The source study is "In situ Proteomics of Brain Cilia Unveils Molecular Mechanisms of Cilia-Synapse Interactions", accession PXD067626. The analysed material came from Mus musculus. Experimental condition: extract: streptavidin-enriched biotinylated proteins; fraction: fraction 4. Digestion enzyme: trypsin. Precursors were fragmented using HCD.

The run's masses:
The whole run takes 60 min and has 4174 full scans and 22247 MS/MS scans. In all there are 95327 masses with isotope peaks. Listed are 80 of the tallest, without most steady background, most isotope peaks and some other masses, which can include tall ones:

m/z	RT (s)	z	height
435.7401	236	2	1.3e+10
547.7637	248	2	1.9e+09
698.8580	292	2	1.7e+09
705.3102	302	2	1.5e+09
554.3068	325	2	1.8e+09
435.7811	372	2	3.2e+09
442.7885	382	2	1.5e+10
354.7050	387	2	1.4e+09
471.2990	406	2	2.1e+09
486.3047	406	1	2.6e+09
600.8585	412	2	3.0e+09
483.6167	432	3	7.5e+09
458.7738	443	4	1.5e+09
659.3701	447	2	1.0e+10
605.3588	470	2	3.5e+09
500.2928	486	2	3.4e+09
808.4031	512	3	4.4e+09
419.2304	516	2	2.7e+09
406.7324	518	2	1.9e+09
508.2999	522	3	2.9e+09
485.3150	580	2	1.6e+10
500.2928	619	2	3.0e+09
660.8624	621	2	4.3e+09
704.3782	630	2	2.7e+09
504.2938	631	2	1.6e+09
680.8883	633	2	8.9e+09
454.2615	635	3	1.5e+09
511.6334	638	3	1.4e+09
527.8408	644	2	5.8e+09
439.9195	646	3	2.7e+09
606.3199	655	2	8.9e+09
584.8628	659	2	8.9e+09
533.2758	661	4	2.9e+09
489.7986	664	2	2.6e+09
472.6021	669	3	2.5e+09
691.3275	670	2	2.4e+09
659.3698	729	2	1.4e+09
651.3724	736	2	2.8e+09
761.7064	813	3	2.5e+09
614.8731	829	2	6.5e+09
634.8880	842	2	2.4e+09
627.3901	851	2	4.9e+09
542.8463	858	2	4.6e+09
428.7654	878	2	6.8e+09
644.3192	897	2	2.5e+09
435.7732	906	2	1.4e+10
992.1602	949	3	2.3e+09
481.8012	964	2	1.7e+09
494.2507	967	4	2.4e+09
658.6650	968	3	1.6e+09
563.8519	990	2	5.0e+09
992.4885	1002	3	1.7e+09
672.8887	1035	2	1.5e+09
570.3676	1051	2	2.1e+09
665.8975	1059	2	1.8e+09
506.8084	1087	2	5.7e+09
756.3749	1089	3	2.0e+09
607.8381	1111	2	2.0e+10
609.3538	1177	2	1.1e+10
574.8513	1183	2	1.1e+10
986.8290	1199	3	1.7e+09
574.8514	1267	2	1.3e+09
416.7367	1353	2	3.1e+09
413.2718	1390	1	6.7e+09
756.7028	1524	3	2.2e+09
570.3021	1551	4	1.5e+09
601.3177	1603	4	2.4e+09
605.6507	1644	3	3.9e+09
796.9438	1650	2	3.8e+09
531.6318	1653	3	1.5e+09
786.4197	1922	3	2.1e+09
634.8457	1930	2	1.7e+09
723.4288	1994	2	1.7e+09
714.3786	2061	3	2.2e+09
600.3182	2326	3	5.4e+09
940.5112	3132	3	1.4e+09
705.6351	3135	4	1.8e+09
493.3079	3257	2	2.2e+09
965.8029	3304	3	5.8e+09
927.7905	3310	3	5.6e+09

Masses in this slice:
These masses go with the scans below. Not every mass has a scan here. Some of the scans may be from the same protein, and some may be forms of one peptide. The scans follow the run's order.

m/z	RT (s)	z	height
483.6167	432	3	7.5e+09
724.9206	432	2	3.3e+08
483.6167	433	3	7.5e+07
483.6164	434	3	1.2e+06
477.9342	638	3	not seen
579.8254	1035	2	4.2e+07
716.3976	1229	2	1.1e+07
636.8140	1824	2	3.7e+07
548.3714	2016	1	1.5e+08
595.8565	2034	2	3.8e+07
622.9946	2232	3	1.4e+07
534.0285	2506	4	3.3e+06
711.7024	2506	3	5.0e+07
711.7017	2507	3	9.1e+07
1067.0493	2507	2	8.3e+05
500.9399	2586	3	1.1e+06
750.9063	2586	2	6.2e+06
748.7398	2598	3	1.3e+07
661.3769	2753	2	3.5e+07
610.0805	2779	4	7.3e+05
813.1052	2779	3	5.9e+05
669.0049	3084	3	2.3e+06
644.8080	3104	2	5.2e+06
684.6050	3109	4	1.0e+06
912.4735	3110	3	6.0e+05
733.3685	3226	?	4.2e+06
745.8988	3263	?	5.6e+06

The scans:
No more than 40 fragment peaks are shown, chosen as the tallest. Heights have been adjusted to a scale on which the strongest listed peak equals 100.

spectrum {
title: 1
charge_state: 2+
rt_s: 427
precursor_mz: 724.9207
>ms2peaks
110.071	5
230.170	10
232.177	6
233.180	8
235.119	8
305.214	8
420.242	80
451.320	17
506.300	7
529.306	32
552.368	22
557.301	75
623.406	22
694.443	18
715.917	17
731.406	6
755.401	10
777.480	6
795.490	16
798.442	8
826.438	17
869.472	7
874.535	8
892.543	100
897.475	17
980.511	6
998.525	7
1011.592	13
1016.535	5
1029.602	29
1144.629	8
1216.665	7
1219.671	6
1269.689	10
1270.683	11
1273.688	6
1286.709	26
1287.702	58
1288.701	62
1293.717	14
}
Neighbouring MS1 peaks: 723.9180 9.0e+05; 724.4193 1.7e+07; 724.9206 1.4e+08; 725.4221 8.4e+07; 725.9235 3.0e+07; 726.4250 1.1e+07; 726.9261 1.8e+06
ID: [+304.2071]-DHPTAATK[+304.2071] (confidence 0.99)
Ions assigned:
H immonium: 110.071
internal HP: 235.119
intact tag: 305.214
b1: 420.242
y1: 451.320
y7-H2O++: 506.300
a2: 529.306
y2: 552.368
b2: 557.301
y3: 623.406
y4: 694.443
prec-H2O++: 715.917
b4: 755.401
y5-H2O: 777.480
y5: 795.490
a5: 798.442
b5: 826.438
y6-H2O: 874.535
y6: 892.543
b6: 897.475
b7-H2O: 980.511
b7: 998.525
y7-H2O: 1011.592
y7: 1029.602

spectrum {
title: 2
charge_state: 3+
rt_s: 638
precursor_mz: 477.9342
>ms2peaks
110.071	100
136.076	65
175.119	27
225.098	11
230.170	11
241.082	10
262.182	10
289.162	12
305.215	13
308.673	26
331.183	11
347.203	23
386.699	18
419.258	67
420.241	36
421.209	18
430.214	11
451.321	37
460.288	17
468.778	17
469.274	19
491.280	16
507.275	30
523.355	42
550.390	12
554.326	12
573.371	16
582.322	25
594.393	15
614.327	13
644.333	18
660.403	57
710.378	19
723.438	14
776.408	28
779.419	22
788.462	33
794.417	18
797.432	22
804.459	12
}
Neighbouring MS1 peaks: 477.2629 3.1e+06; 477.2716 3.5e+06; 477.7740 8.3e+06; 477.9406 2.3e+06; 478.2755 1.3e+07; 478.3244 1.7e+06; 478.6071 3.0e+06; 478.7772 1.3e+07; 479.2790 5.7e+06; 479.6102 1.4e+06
ID: [+304.2071]-DAH[+15.9949]QSLLATR (confidence 0.75) or something unlisted (confidence 0.25)
Ions assigned:
H immonium: 110.071
y1: 175.119
intact tag: 305.215
y3: 347.203
b4++: 386.699
b1: 420.241
b5-H2O++: 421.209
b5++: 430.214
y4: 460.288
b2: 491.280
y5: 573.371
b3: 644.333
y6: 660.403
y7: 788.462

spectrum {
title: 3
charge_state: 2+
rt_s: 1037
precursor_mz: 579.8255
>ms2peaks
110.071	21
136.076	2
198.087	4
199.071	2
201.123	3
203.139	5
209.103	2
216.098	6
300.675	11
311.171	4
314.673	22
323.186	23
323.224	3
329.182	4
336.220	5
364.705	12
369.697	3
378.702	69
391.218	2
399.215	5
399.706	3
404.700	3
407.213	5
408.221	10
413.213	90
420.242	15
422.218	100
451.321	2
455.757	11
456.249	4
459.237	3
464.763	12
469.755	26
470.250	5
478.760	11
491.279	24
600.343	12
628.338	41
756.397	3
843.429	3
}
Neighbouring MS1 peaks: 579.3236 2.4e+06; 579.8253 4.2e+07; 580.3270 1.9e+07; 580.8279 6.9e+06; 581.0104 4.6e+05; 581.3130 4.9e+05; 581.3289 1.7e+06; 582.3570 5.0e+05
ID: [+304.2071]-DAHQSLLA (confidence 0.98)
Ions assigned:
H immonium: 110.071
internal QS-H2O: 198.087
internal SL: 201.123
y2: 203.139
internal AH: 209.103
internal QS: 216.098
internal QSL-H2O: 311.171
internal QSL: 329.182
b4-H2O++: 369.697
b4++: 378.702
b5-H2O++: 413.213
b1: 420.242
b5++: 422.218
b6-H2O++: 469.755
b6-NH3++: 470.250
b6++: 478.760
b2: 491.279
a3: 600.343
b3: 628.338
b4: 756.397
b5: 843.429

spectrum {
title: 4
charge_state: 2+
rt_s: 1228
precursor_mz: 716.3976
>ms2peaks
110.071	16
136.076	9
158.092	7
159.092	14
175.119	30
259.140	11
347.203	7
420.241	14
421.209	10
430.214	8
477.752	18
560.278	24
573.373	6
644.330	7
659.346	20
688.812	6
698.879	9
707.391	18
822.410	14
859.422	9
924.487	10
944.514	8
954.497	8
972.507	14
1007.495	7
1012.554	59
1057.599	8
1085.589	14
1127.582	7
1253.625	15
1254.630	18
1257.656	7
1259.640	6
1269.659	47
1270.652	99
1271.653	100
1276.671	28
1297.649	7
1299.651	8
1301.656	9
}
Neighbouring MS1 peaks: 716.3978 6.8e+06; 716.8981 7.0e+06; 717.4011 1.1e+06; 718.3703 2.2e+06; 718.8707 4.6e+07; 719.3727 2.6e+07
ID: [+304.2071]-DAH[+15.9949]QSLLATR (confidence 0.75) or something unlisted (confidence 0.25)
Ions assigned:
H immonium: 110.071
y1-NH3: 158.092
y1: 175.119
y2-NH3: 259.140
y3: 347.203
b1: 420.241
b5-H2O++: 421.209
b5++: 430.214
b6-H2O++: 477.752
y5: 573.373
b3: 644.330
prec-H2O++: 707.391
b5: 859.422
y8-NH3: 924.487
a6: 944.514
b6-H2O: 954.497
b6: 972.507
y9: 1012.554
a7: 1057.599
b7: 1085.589

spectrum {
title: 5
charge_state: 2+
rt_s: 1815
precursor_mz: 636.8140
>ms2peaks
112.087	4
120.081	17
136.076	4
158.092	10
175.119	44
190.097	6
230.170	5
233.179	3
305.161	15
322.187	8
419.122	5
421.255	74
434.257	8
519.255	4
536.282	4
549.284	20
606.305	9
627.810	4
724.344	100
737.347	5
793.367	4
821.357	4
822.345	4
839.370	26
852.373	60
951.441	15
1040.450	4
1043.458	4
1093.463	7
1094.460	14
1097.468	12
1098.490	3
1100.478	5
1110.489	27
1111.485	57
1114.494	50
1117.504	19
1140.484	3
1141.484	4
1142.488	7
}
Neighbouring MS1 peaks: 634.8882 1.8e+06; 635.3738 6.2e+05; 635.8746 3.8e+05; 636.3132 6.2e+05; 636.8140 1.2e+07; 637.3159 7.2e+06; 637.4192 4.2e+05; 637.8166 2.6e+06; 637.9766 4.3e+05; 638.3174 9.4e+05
ID: [+304.2071]-EN[+0.9840]GMDVFR (confidence 0.99)
Ions assigned:
R-NH3 immonium: 112.087
F immonium: 120.081
y1-NH3: 158.092
y1: 175.119
y2-NH3: 305.161
y2: 322.187
internal N[+0.9840]GMD: 419.122
y3: 421.255
b1: 434.257
y4-NH3: 519.255
y4: 536.282
b2: 549.284
b3: 606.305
prec-H2O++: 627.810
y6: 724.344
b4: 737.347
y7-H2O: 821.357
y7-NH3: 822.345
y7: 839.370
b5: 852.373
b6: 951.441

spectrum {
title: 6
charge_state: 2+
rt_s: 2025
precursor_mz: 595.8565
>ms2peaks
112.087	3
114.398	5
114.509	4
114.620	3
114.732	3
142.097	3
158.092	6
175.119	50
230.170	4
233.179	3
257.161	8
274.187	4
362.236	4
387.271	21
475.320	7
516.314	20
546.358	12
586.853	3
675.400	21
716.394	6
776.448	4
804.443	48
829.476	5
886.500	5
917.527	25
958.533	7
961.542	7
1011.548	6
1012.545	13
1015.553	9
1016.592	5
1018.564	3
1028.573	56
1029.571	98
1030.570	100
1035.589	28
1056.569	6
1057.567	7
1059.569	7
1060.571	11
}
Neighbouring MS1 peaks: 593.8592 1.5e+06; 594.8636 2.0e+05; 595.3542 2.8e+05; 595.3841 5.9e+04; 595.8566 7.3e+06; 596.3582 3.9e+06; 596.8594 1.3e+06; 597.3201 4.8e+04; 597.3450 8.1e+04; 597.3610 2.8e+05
ID: [+304.2071]-GLAEELVR (confidence 0.99)
Ions assigned:
R-NH3 immonium: 112.087
y1-NH3: 158.092
y1: 175.119
y2-NH3: 257.161
y2: 274.187
b1: 362.236
y3: 387.271
b2: 475.320
y4: 516.314
b3: 546.358
prec-H2O++: 586.853
b4: 675.400
y6: 716.394
a5: 776.448
b5: 804.443
y7: 829.476
b6: 917.527
b7: 1016.592

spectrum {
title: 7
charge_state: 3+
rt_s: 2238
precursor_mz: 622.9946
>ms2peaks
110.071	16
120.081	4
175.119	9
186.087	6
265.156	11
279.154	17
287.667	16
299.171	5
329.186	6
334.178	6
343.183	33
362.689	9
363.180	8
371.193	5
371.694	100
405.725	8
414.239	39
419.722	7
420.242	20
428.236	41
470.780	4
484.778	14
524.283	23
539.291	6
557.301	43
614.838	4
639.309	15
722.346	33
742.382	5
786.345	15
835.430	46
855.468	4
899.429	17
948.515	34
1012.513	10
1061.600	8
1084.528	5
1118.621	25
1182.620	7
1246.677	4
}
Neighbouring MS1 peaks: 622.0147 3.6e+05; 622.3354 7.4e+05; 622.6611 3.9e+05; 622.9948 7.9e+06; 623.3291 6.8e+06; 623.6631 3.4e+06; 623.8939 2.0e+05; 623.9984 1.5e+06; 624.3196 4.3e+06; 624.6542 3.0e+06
ID: [+304.2071]-N[+0.9840]HQGLLLM[+15.9949]DTTFR (confidence 0.99)
Ions assigned:
H immonium: 110.071
F immonium: 120.081
y1: 175.119
internal QG: 186.087
b2++: 279.154
internal QGL: 299.171
b3-H2O++: 334.178
b3++: 343.183
b4-H2O++: 362.689
b4-NH3++: 363.180
b4++: 371.694
b5-NH3++: 419.722
b1: 420.242
b5++: 428.236
b6++: 484.778
y4: 524.283
b2-H2O: 539.291
b2: 557.301
b8++: 614.838
y5: 639.309
y6-CH4SO: 722.346
b4: 742.382
y6: 786.345
y7-CH4SO: 835.430
b5: 855.468
y7: 899.429
y8-CH4SO: 948.515
y8: 1012.513
y9-CH4SO: 1061.600
y10-CH4SO: 1118.621
y10: 1182.620
y11-CH4SO: 1246.677

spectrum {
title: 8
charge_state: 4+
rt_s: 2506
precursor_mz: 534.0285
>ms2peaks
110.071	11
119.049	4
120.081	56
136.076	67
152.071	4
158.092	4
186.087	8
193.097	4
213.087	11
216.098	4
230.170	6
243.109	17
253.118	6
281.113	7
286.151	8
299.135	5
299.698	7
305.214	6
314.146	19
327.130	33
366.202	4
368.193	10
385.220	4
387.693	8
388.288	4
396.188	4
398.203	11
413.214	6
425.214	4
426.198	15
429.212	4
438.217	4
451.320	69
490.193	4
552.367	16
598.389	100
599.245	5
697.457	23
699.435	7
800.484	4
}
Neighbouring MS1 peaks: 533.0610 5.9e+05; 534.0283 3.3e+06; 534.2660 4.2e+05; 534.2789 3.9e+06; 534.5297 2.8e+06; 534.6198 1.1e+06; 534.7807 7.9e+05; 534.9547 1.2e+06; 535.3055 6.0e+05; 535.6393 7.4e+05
ID: GANAVGYTNYPDNVVFK[+304.2071] (confidence 0.90)
Ions assigned:
F immonium: 120.081
Y immonium: 136.076
internal AN-CO: 158.092
internal AN: 186.087
internal PD: 213.087
internal TN: 216.098
b3: 243.109
a4: 286.151
y2++: 299.698
intact tag: 305.214
b4: 314.146
internal PDN: 327.130
a5: 385.220
b5-NH3: 396.188
b5: 413.214
internal PDNV: 426.198
y1: 451.320
internal NYPD: 490.193
y2: 598.389
y3: 697.457

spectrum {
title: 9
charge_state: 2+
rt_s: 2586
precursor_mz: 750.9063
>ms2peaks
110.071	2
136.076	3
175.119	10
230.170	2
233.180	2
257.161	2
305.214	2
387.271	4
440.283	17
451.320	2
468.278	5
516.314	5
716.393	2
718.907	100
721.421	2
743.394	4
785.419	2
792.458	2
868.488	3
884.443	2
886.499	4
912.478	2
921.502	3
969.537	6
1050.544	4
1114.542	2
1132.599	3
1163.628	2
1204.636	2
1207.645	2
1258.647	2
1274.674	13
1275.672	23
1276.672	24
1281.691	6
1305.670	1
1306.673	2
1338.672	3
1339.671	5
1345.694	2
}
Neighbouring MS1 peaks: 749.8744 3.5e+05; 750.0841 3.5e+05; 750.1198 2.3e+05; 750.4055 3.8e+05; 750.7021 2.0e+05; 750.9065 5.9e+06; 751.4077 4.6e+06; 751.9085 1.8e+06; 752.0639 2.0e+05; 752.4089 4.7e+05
Against scan 6, the neutral mass is about 310.10 Da heavier. Recurring here: scan 6's y1, y3, y4 and y6. Moved by the same mass: scan 6's b2 to 785.419 (b4 here), b5 to 1114.542 (b7 here).
ID: [+304.2071]-YM[+15.9949]GLAEELVR (confidence 0.99)
Ions assigned:
Y immonium: 136.076
y1: 175.119
y2-NH3: 257.161
intact tag: 305.214
y3: 387.271
a1: 440.283
b1: 468.278
y4: 516.314
y6: 716.393
prec-CH4SO++: 718.907
b4-CH4SO: 721.421
b4: 785.419
b5-CH4SO: 792.458
y8-H2O: 868.488
y8: 886.499
b6-CH4SO: 921.502
y9-CH4SO: 969.537
b7-CH4SO: 1050.544
b7: 1114.542
b8-CH4SO: 1163.628

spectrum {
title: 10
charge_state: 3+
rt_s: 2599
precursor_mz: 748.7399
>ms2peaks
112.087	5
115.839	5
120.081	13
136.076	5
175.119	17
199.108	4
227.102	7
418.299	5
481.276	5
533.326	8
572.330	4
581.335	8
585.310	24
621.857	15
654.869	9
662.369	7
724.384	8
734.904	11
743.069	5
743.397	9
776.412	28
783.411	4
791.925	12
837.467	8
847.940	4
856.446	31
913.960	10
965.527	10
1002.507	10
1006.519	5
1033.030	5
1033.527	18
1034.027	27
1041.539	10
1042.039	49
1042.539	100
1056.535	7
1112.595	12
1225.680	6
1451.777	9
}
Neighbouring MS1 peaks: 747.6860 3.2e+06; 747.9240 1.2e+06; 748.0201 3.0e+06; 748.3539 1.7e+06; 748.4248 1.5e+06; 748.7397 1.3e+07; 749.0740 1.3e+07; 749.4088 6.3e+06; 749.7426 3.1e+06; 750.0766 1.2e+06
ID: [+304.2071]-IDENPELFQLRPAQNR (confidence 0.90)
Ions assigned:
R-NH3 immonium: 112.087
F immonium: 120.081
y1: 175.119
internal PE-CO: 199.108
internal PE: 227.102
b1: 418.299
b2: 533.326
y5: 585.310
y10++: 621.857
b3: 662.369
y6-NH3: 724.384
y12++: 734.904
prec-NH3+++: 743.069
prec-NH3+++ isotope: 743.397
b4: 776.412
y13-NH3++: 783.411
y13++: 791.925
y7-NH3: 837.467
y14-NH3++: 847.940
y14++: 856.446
y15++: 913.960
y8-NH3: 965.527
b6: 1002.507
y9-NH3: 1112.595
y10-NH3: 1225.680
y12-NH3: 1451.777

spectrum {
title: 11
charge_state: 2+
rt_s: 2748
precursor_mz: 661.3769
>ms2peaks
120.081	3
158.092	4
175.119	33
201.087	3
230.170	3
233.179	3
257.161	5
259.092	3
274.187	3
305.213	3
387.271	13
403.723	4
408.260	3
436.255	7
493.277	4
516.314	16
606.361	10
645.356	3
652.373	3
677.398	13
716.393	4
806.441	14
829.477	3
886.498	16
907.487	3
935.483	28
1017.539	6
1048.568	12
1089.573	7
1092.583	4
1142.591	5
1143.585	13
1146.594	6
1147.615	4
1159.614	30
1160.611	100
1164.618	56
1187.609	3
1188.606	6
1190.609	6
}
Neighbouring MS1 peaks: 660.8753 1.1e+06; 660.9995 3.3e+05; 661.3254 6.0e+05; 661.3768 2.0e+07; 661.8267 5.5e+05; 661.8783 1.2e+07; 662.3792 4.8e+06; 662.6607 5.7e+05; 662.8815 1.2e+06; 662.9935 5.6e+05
Compared with scan 6, this peptide measures about 131.04 Da heavier. Shared peaks include that scan's y1, y2, y3, y4, y6 and y7. Shifted by that mass: that scan's b1 to 493.277 (b2 here), b2 to 606.361 (b3 here), b3 to 677.398 (b4 here), b4 to 806.441 (b5 here), b5 to 935.483 (b6 here).
ID: [+304.2071]-MGLAEELVR (confidence 0.99)
Ions assigned:
y1-NH3: 158.092
y1: 175.119
internal AE: 201.087
y2-NH3: 257.161
internal EE: 259.092
y2: 274.187
intact tag: 305.213
y3: 387.271
a1: 408.260
b1: 436.255
b2: 493.277
y4: 516.314
b3: 606.361
y5: 645.356
prec-H2O++: 652.373
b4: 677.398
y6: 716.393
b5: 806.441
y7: 829.477
y8: 886.498
a6: 907.487
b6: 935.483
b7: 1048.568

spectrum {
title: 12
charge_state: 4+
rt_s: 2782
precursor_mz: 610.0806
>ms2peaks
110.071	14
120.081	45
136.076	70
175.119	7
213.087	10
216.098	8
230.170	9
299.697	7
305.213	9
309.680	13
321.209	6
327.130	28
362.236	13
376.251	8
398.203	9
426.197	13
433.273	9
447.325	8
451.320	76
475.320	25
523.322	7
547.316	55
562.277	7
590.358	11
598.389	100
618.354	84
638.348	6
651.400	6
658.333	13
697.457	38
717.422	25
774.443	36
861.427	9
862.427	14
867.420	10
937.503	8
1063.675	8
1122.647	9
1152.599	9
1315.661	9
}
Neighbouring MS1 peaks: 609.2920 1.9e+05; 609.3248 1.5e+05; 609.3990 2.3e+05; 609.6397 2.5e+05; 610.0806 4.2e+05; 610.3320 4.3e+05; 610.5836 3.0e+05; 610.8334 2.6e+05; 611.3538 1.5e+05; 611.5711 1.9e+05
Against scan 8, this peptide measures about 304.21 Da heavier. Shared peaks include that scan's y1, y2, y2++ and y3. Moved by the same mass: that scan's b3 to 547.316, b4 to 618.354, b5 to 717.422.
ID: [+304.2071]-GANAVGYTNYPDNVVFK[+304.2071] (confidence 0.99)
Ions assigned:
F immonium: 120.081
Y immonium: 136.076
internal PD: 213.087
internal TN: 216.098
y2++: 299.697
intact tag: 305.213
internal PDN: 327.130
b1: 362.236
internal PDNV: 426.197
b2: 433.273
y1: 451.320
b3: 547.316
a4: 590.358
y2: 598.389
b4: 618.354
y3: 697.457
b5: 717.422
b6: 774.443
b7: 937.503
y7: 1122.647
b9: 1152.599
b10: 1315.661

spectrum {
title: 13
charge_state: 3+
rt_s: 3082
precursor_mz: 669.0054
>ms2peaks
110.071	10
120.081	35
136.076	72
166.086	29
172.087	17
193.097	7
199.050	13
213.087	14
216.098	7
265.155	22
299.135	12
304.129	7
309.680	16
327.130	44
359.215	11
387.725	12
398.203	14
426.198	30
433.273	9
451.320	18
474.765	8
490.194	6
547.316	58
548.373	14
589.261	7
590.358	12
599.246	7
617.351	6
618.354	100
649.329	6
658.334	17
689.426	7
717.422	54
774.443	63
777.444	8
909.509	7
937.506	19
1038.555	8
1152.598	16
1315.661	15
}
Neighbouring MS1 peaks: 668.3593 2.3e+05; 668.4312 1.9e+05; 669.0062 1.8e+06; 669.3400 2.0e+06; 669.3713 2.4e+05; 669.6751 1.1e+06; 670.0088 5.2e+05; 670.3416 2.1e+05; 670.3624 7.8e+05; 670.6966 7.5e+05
Compared with scan 12, this peptide measures about 432.30 Da lighter. The peaks in common include that scan's b2, b3, b4, b5, b6, b7, b9 and b10. Shifted by that mass: scan 12's y2 to 166.086 (y1 here), y3 to 265.155 (y2 here).
ID: [+304.2071]-GANAVGYTNYPDNVVF (confidence 0.99)
Ions assigned:
F immonium: 120.081
Y immonium: 136.076
y1: 166.086
internal PD: 213.087
internal TN: 216.098
y2: 265.155
internal PDN: 327.130
internal PDNV: 426.198
b2: 433.273
internal NYPD: 490.194
b3: 547.316
a4: 590.358
b4: 618.354
a5: 689.426
b5: 717.422
b6: 774.443
a7: 909.509
b7: 937.506
b8: 1038.555
b9: 1152.598
b10: 1315.661

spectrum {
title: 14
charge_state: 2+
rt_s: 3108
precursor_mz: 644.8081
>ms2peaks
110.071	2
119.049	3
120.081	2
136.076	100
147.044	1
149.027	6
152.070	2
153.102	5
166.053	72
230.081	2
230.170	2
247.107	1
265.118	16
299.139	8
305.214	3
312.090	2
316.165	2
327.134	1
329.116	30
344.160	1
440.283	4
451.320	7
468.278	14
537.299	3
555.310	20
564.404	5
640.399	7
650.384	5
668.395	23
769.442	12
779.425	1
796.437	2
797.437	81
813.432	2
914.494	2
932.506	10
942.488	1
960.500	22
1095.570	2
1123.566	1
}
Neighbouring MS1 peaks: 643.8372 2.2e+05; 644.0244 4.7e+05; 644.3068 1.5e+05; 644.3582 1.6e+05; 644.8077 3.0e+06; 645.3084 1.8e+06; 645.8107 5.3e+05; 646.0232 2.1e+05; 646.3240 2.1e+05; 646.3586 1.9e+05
ID: [+304.2071]-YSLEYYM[+15.9949] (confidence 0.99)
Ions assigned:
Y immonium: 136.076
y1: 166.053
y2-CH4SO: 265.118
internal YY-CO: 299.139
intact tag: 305.214
internal YY: 327.134
y2: 329.116
a1: 440.283
b1: 468.278
b2-H2O: 537.299
b2: 555.310
a3: 640.399
b3-H2O: 650.384
b3: 668.395
a4: 769.442
b4-H2O: 779.425
b4: 797.437
a5: 932.506
b5-H2O: 942.488
b5: 960.500
a6: 1095.570
b6: 1123.566

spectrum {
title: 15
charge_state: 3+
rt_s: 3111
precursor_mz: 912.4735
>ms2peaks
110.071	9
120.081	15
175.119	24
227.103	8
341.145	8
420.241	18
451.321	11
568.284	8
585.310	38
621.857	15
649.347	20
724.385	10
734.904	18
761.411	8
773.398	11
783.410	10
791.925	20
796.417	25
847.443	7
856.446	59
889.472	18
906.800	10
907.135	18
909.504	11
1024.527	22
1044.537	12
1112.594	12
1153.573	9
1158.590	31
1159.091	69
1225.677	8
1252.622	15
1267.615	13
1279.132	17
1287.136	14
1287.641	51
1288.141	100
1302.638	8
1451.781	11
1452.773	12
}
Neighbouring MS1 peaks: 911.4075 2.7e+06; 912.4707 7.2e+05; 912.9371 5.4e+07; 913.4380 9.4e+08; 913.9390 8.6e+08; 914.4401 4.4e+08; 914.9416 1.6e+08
Relative to scan 10, the neutral mass is about 491.20 Da heavier. Recurring here: scan 10's y1, y5, y10++, y12++, y13++ and y14++. Moved by the same mass: that scan's b1 to 909.504 (b5 here), b2 to 1024.527 (b6 here), b3 to 1153.573 (b7 here), b4 to 1267.615 (b8 here).
ID: [+304.2071]-DTQFIDENPELFQLRPAQNR (confidence 0.99)
Ions assigned:
F immonium: 120.081
y1: 175.119
internal PE: 227.103
internal ENP: 341.145
b1: 420.241
y5-NH3: 568.284
y5: 585.310
y10++: 621.857
b3: 649.347
y6-NH3: 724.385
y12++: 734.904
y13-NH3++: 783.410
y13++: 791.925
b4: 796.417
y14-H2O++: 847.443
y14++: 856.446
prec-NH3+++: 906.800
prec-NH3+++ isotope: 907.135
b5: 909.504
b6: 1024.527
y9-NH3: 1112.594
b7: 1153.573
y19++: 1158.590
y19++ isotope: 1159.091
y10-NH3: 1225.677
b8: 1267.615
y12-NH3: 1451.781
y12-NH3 isotope: 1452.773

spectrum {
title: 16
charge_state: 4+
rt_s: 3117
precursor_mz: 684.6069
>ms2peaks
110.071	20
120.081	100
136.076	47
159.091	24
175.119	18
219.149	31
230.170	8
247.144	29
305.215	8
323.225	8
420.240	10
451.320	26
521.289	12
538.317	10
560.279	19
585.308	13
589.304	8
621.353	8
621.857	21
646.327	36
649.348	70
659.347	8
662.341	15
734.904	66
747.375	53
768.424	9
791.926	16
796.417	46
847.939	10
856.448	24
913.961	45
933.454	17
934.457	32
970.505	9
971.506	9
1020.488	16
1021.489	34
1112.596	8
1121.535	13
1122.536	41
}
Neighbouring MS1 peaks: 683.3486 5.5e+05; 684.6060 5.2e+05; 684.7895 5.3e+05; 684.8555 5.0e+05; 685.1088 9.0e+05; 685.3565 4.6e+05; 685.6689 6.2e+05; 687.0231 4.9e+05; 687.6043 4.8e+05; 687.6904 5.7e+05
The same neutral mass as scan 15, in a different charge state and at about the same time. Recurring here: scan 15's b3, b4, y1, y5, y10++, y12++, y13++ and y14++.
ID: [+304.2071]-DTQFIDENPELFQLRPAQNR (confidence 0.99)
Ions assigned:
F immonium: 120.081
y1: 175.119
intact tag: 305.215
b1: 420.240
b2: 521.289
y5: 585.308
a3: 621.353
y10++: 621.857
b3: 649.348
y12++: 734.904
a4: 768.424
y13++: 791.926
b4: 796.417
y14-NH3++: 847.939
y14++: 856.448
y15++: 913.961
y16++: 970.505
y9-NH3: 1112.596

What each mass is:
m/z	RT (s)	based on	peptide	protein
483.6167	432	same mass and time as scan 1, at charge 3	[+304.2071]-DHPTAATK[+304.2071]	Pc
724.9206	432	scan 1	[+304.2071]-DHPTAATK[+304.2071]	Pc
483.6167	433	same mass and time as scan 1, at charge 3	[+304.2071]-DHPTAATK[+304.2071]	Pc
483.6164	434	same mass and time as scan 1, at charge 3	[+304.2071]-DHPTAATK[+304.2071]	Pc
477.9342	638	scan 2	[+304.2071]-DAH[+15.9949]QSLLATR (uncertain)	Pc, if the peptide is right
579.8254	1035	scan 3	[+304.2071]-DAHQSLLA	Pc
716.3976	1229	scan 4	[+304.2071]-DAH[+15.9949]QSLLATR (uncertain)	Pc, if the peptide is right
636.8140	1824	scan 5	[+304.2071]-EN[+0.9840]GMDVFR	Pc
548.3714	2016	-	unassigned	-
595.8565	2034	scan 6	[+304.2071]-GLAEELVR	Pc
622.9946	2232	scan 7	[+304.2071]-N[+0.9840]HQGLLLM[+15.9949]DTTFR	Pc
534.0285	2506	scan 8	GANAVGYTNYPDNVVFK[+304.2071]	Pc
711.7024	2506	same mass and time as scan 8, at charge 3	GANAVGYTNYPDNVVFK[+304.2071]	Pc
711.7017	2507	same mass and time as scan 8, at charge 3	GANAVGYTNYPDNVVFK[+304.2071]	Pc
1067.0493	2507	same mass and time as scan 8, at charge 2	GANAVGYTNYPDNVVFK[+304.2071]	Pc
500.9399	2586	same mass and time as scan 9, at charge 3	[+304.2071]-YM[+15.9949]GLAEELVR	Pc
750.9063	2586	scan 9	[+304.2071]-YM[+15.9949]GLAEELVR	Pc
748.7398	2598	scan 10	[+304.2071]-IDENPELFQLRPAQNR	Pc
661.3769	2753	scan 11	[+304.2071]-MGLAEELVR	Pc
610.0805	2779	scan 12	[+304.2071]-GANAVGYTNYPDNVVFK[+304.2071]	Pc
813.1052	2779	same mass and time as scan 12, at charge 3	[+304.2071]-GANAVGYTNYPDNVVFK[+304.2071]	Pc
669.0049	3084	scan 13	[+304.2071]-GANAVGYTNYPDNVVF	Pc
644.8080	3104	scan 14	[+304.2071]-YSLEYYM[+15.9949]	Pc
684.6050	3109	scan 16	[+304.2071]-DTQFIDENPELFQLRPAQNR	Pc
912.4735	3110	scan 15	[+304.2071]-DTQFIDENPELFQLRPAQNR	Pc
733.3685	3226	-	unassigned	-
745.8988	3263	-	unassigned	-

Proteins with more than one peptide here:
- Scans 1, 3, 5, 6, 7, 8, 9, 10, 11, 12, 13, 14, 15 and 16: 12 peptides of Pyruvate carboxylase, mitochondrial (Pc, Q05920). These scans cover residues 435-442, 477-496, 559-579, 645-661, 668-675 and 718-732 of its 1178 residues. Scans 2 and 4 may belong here too.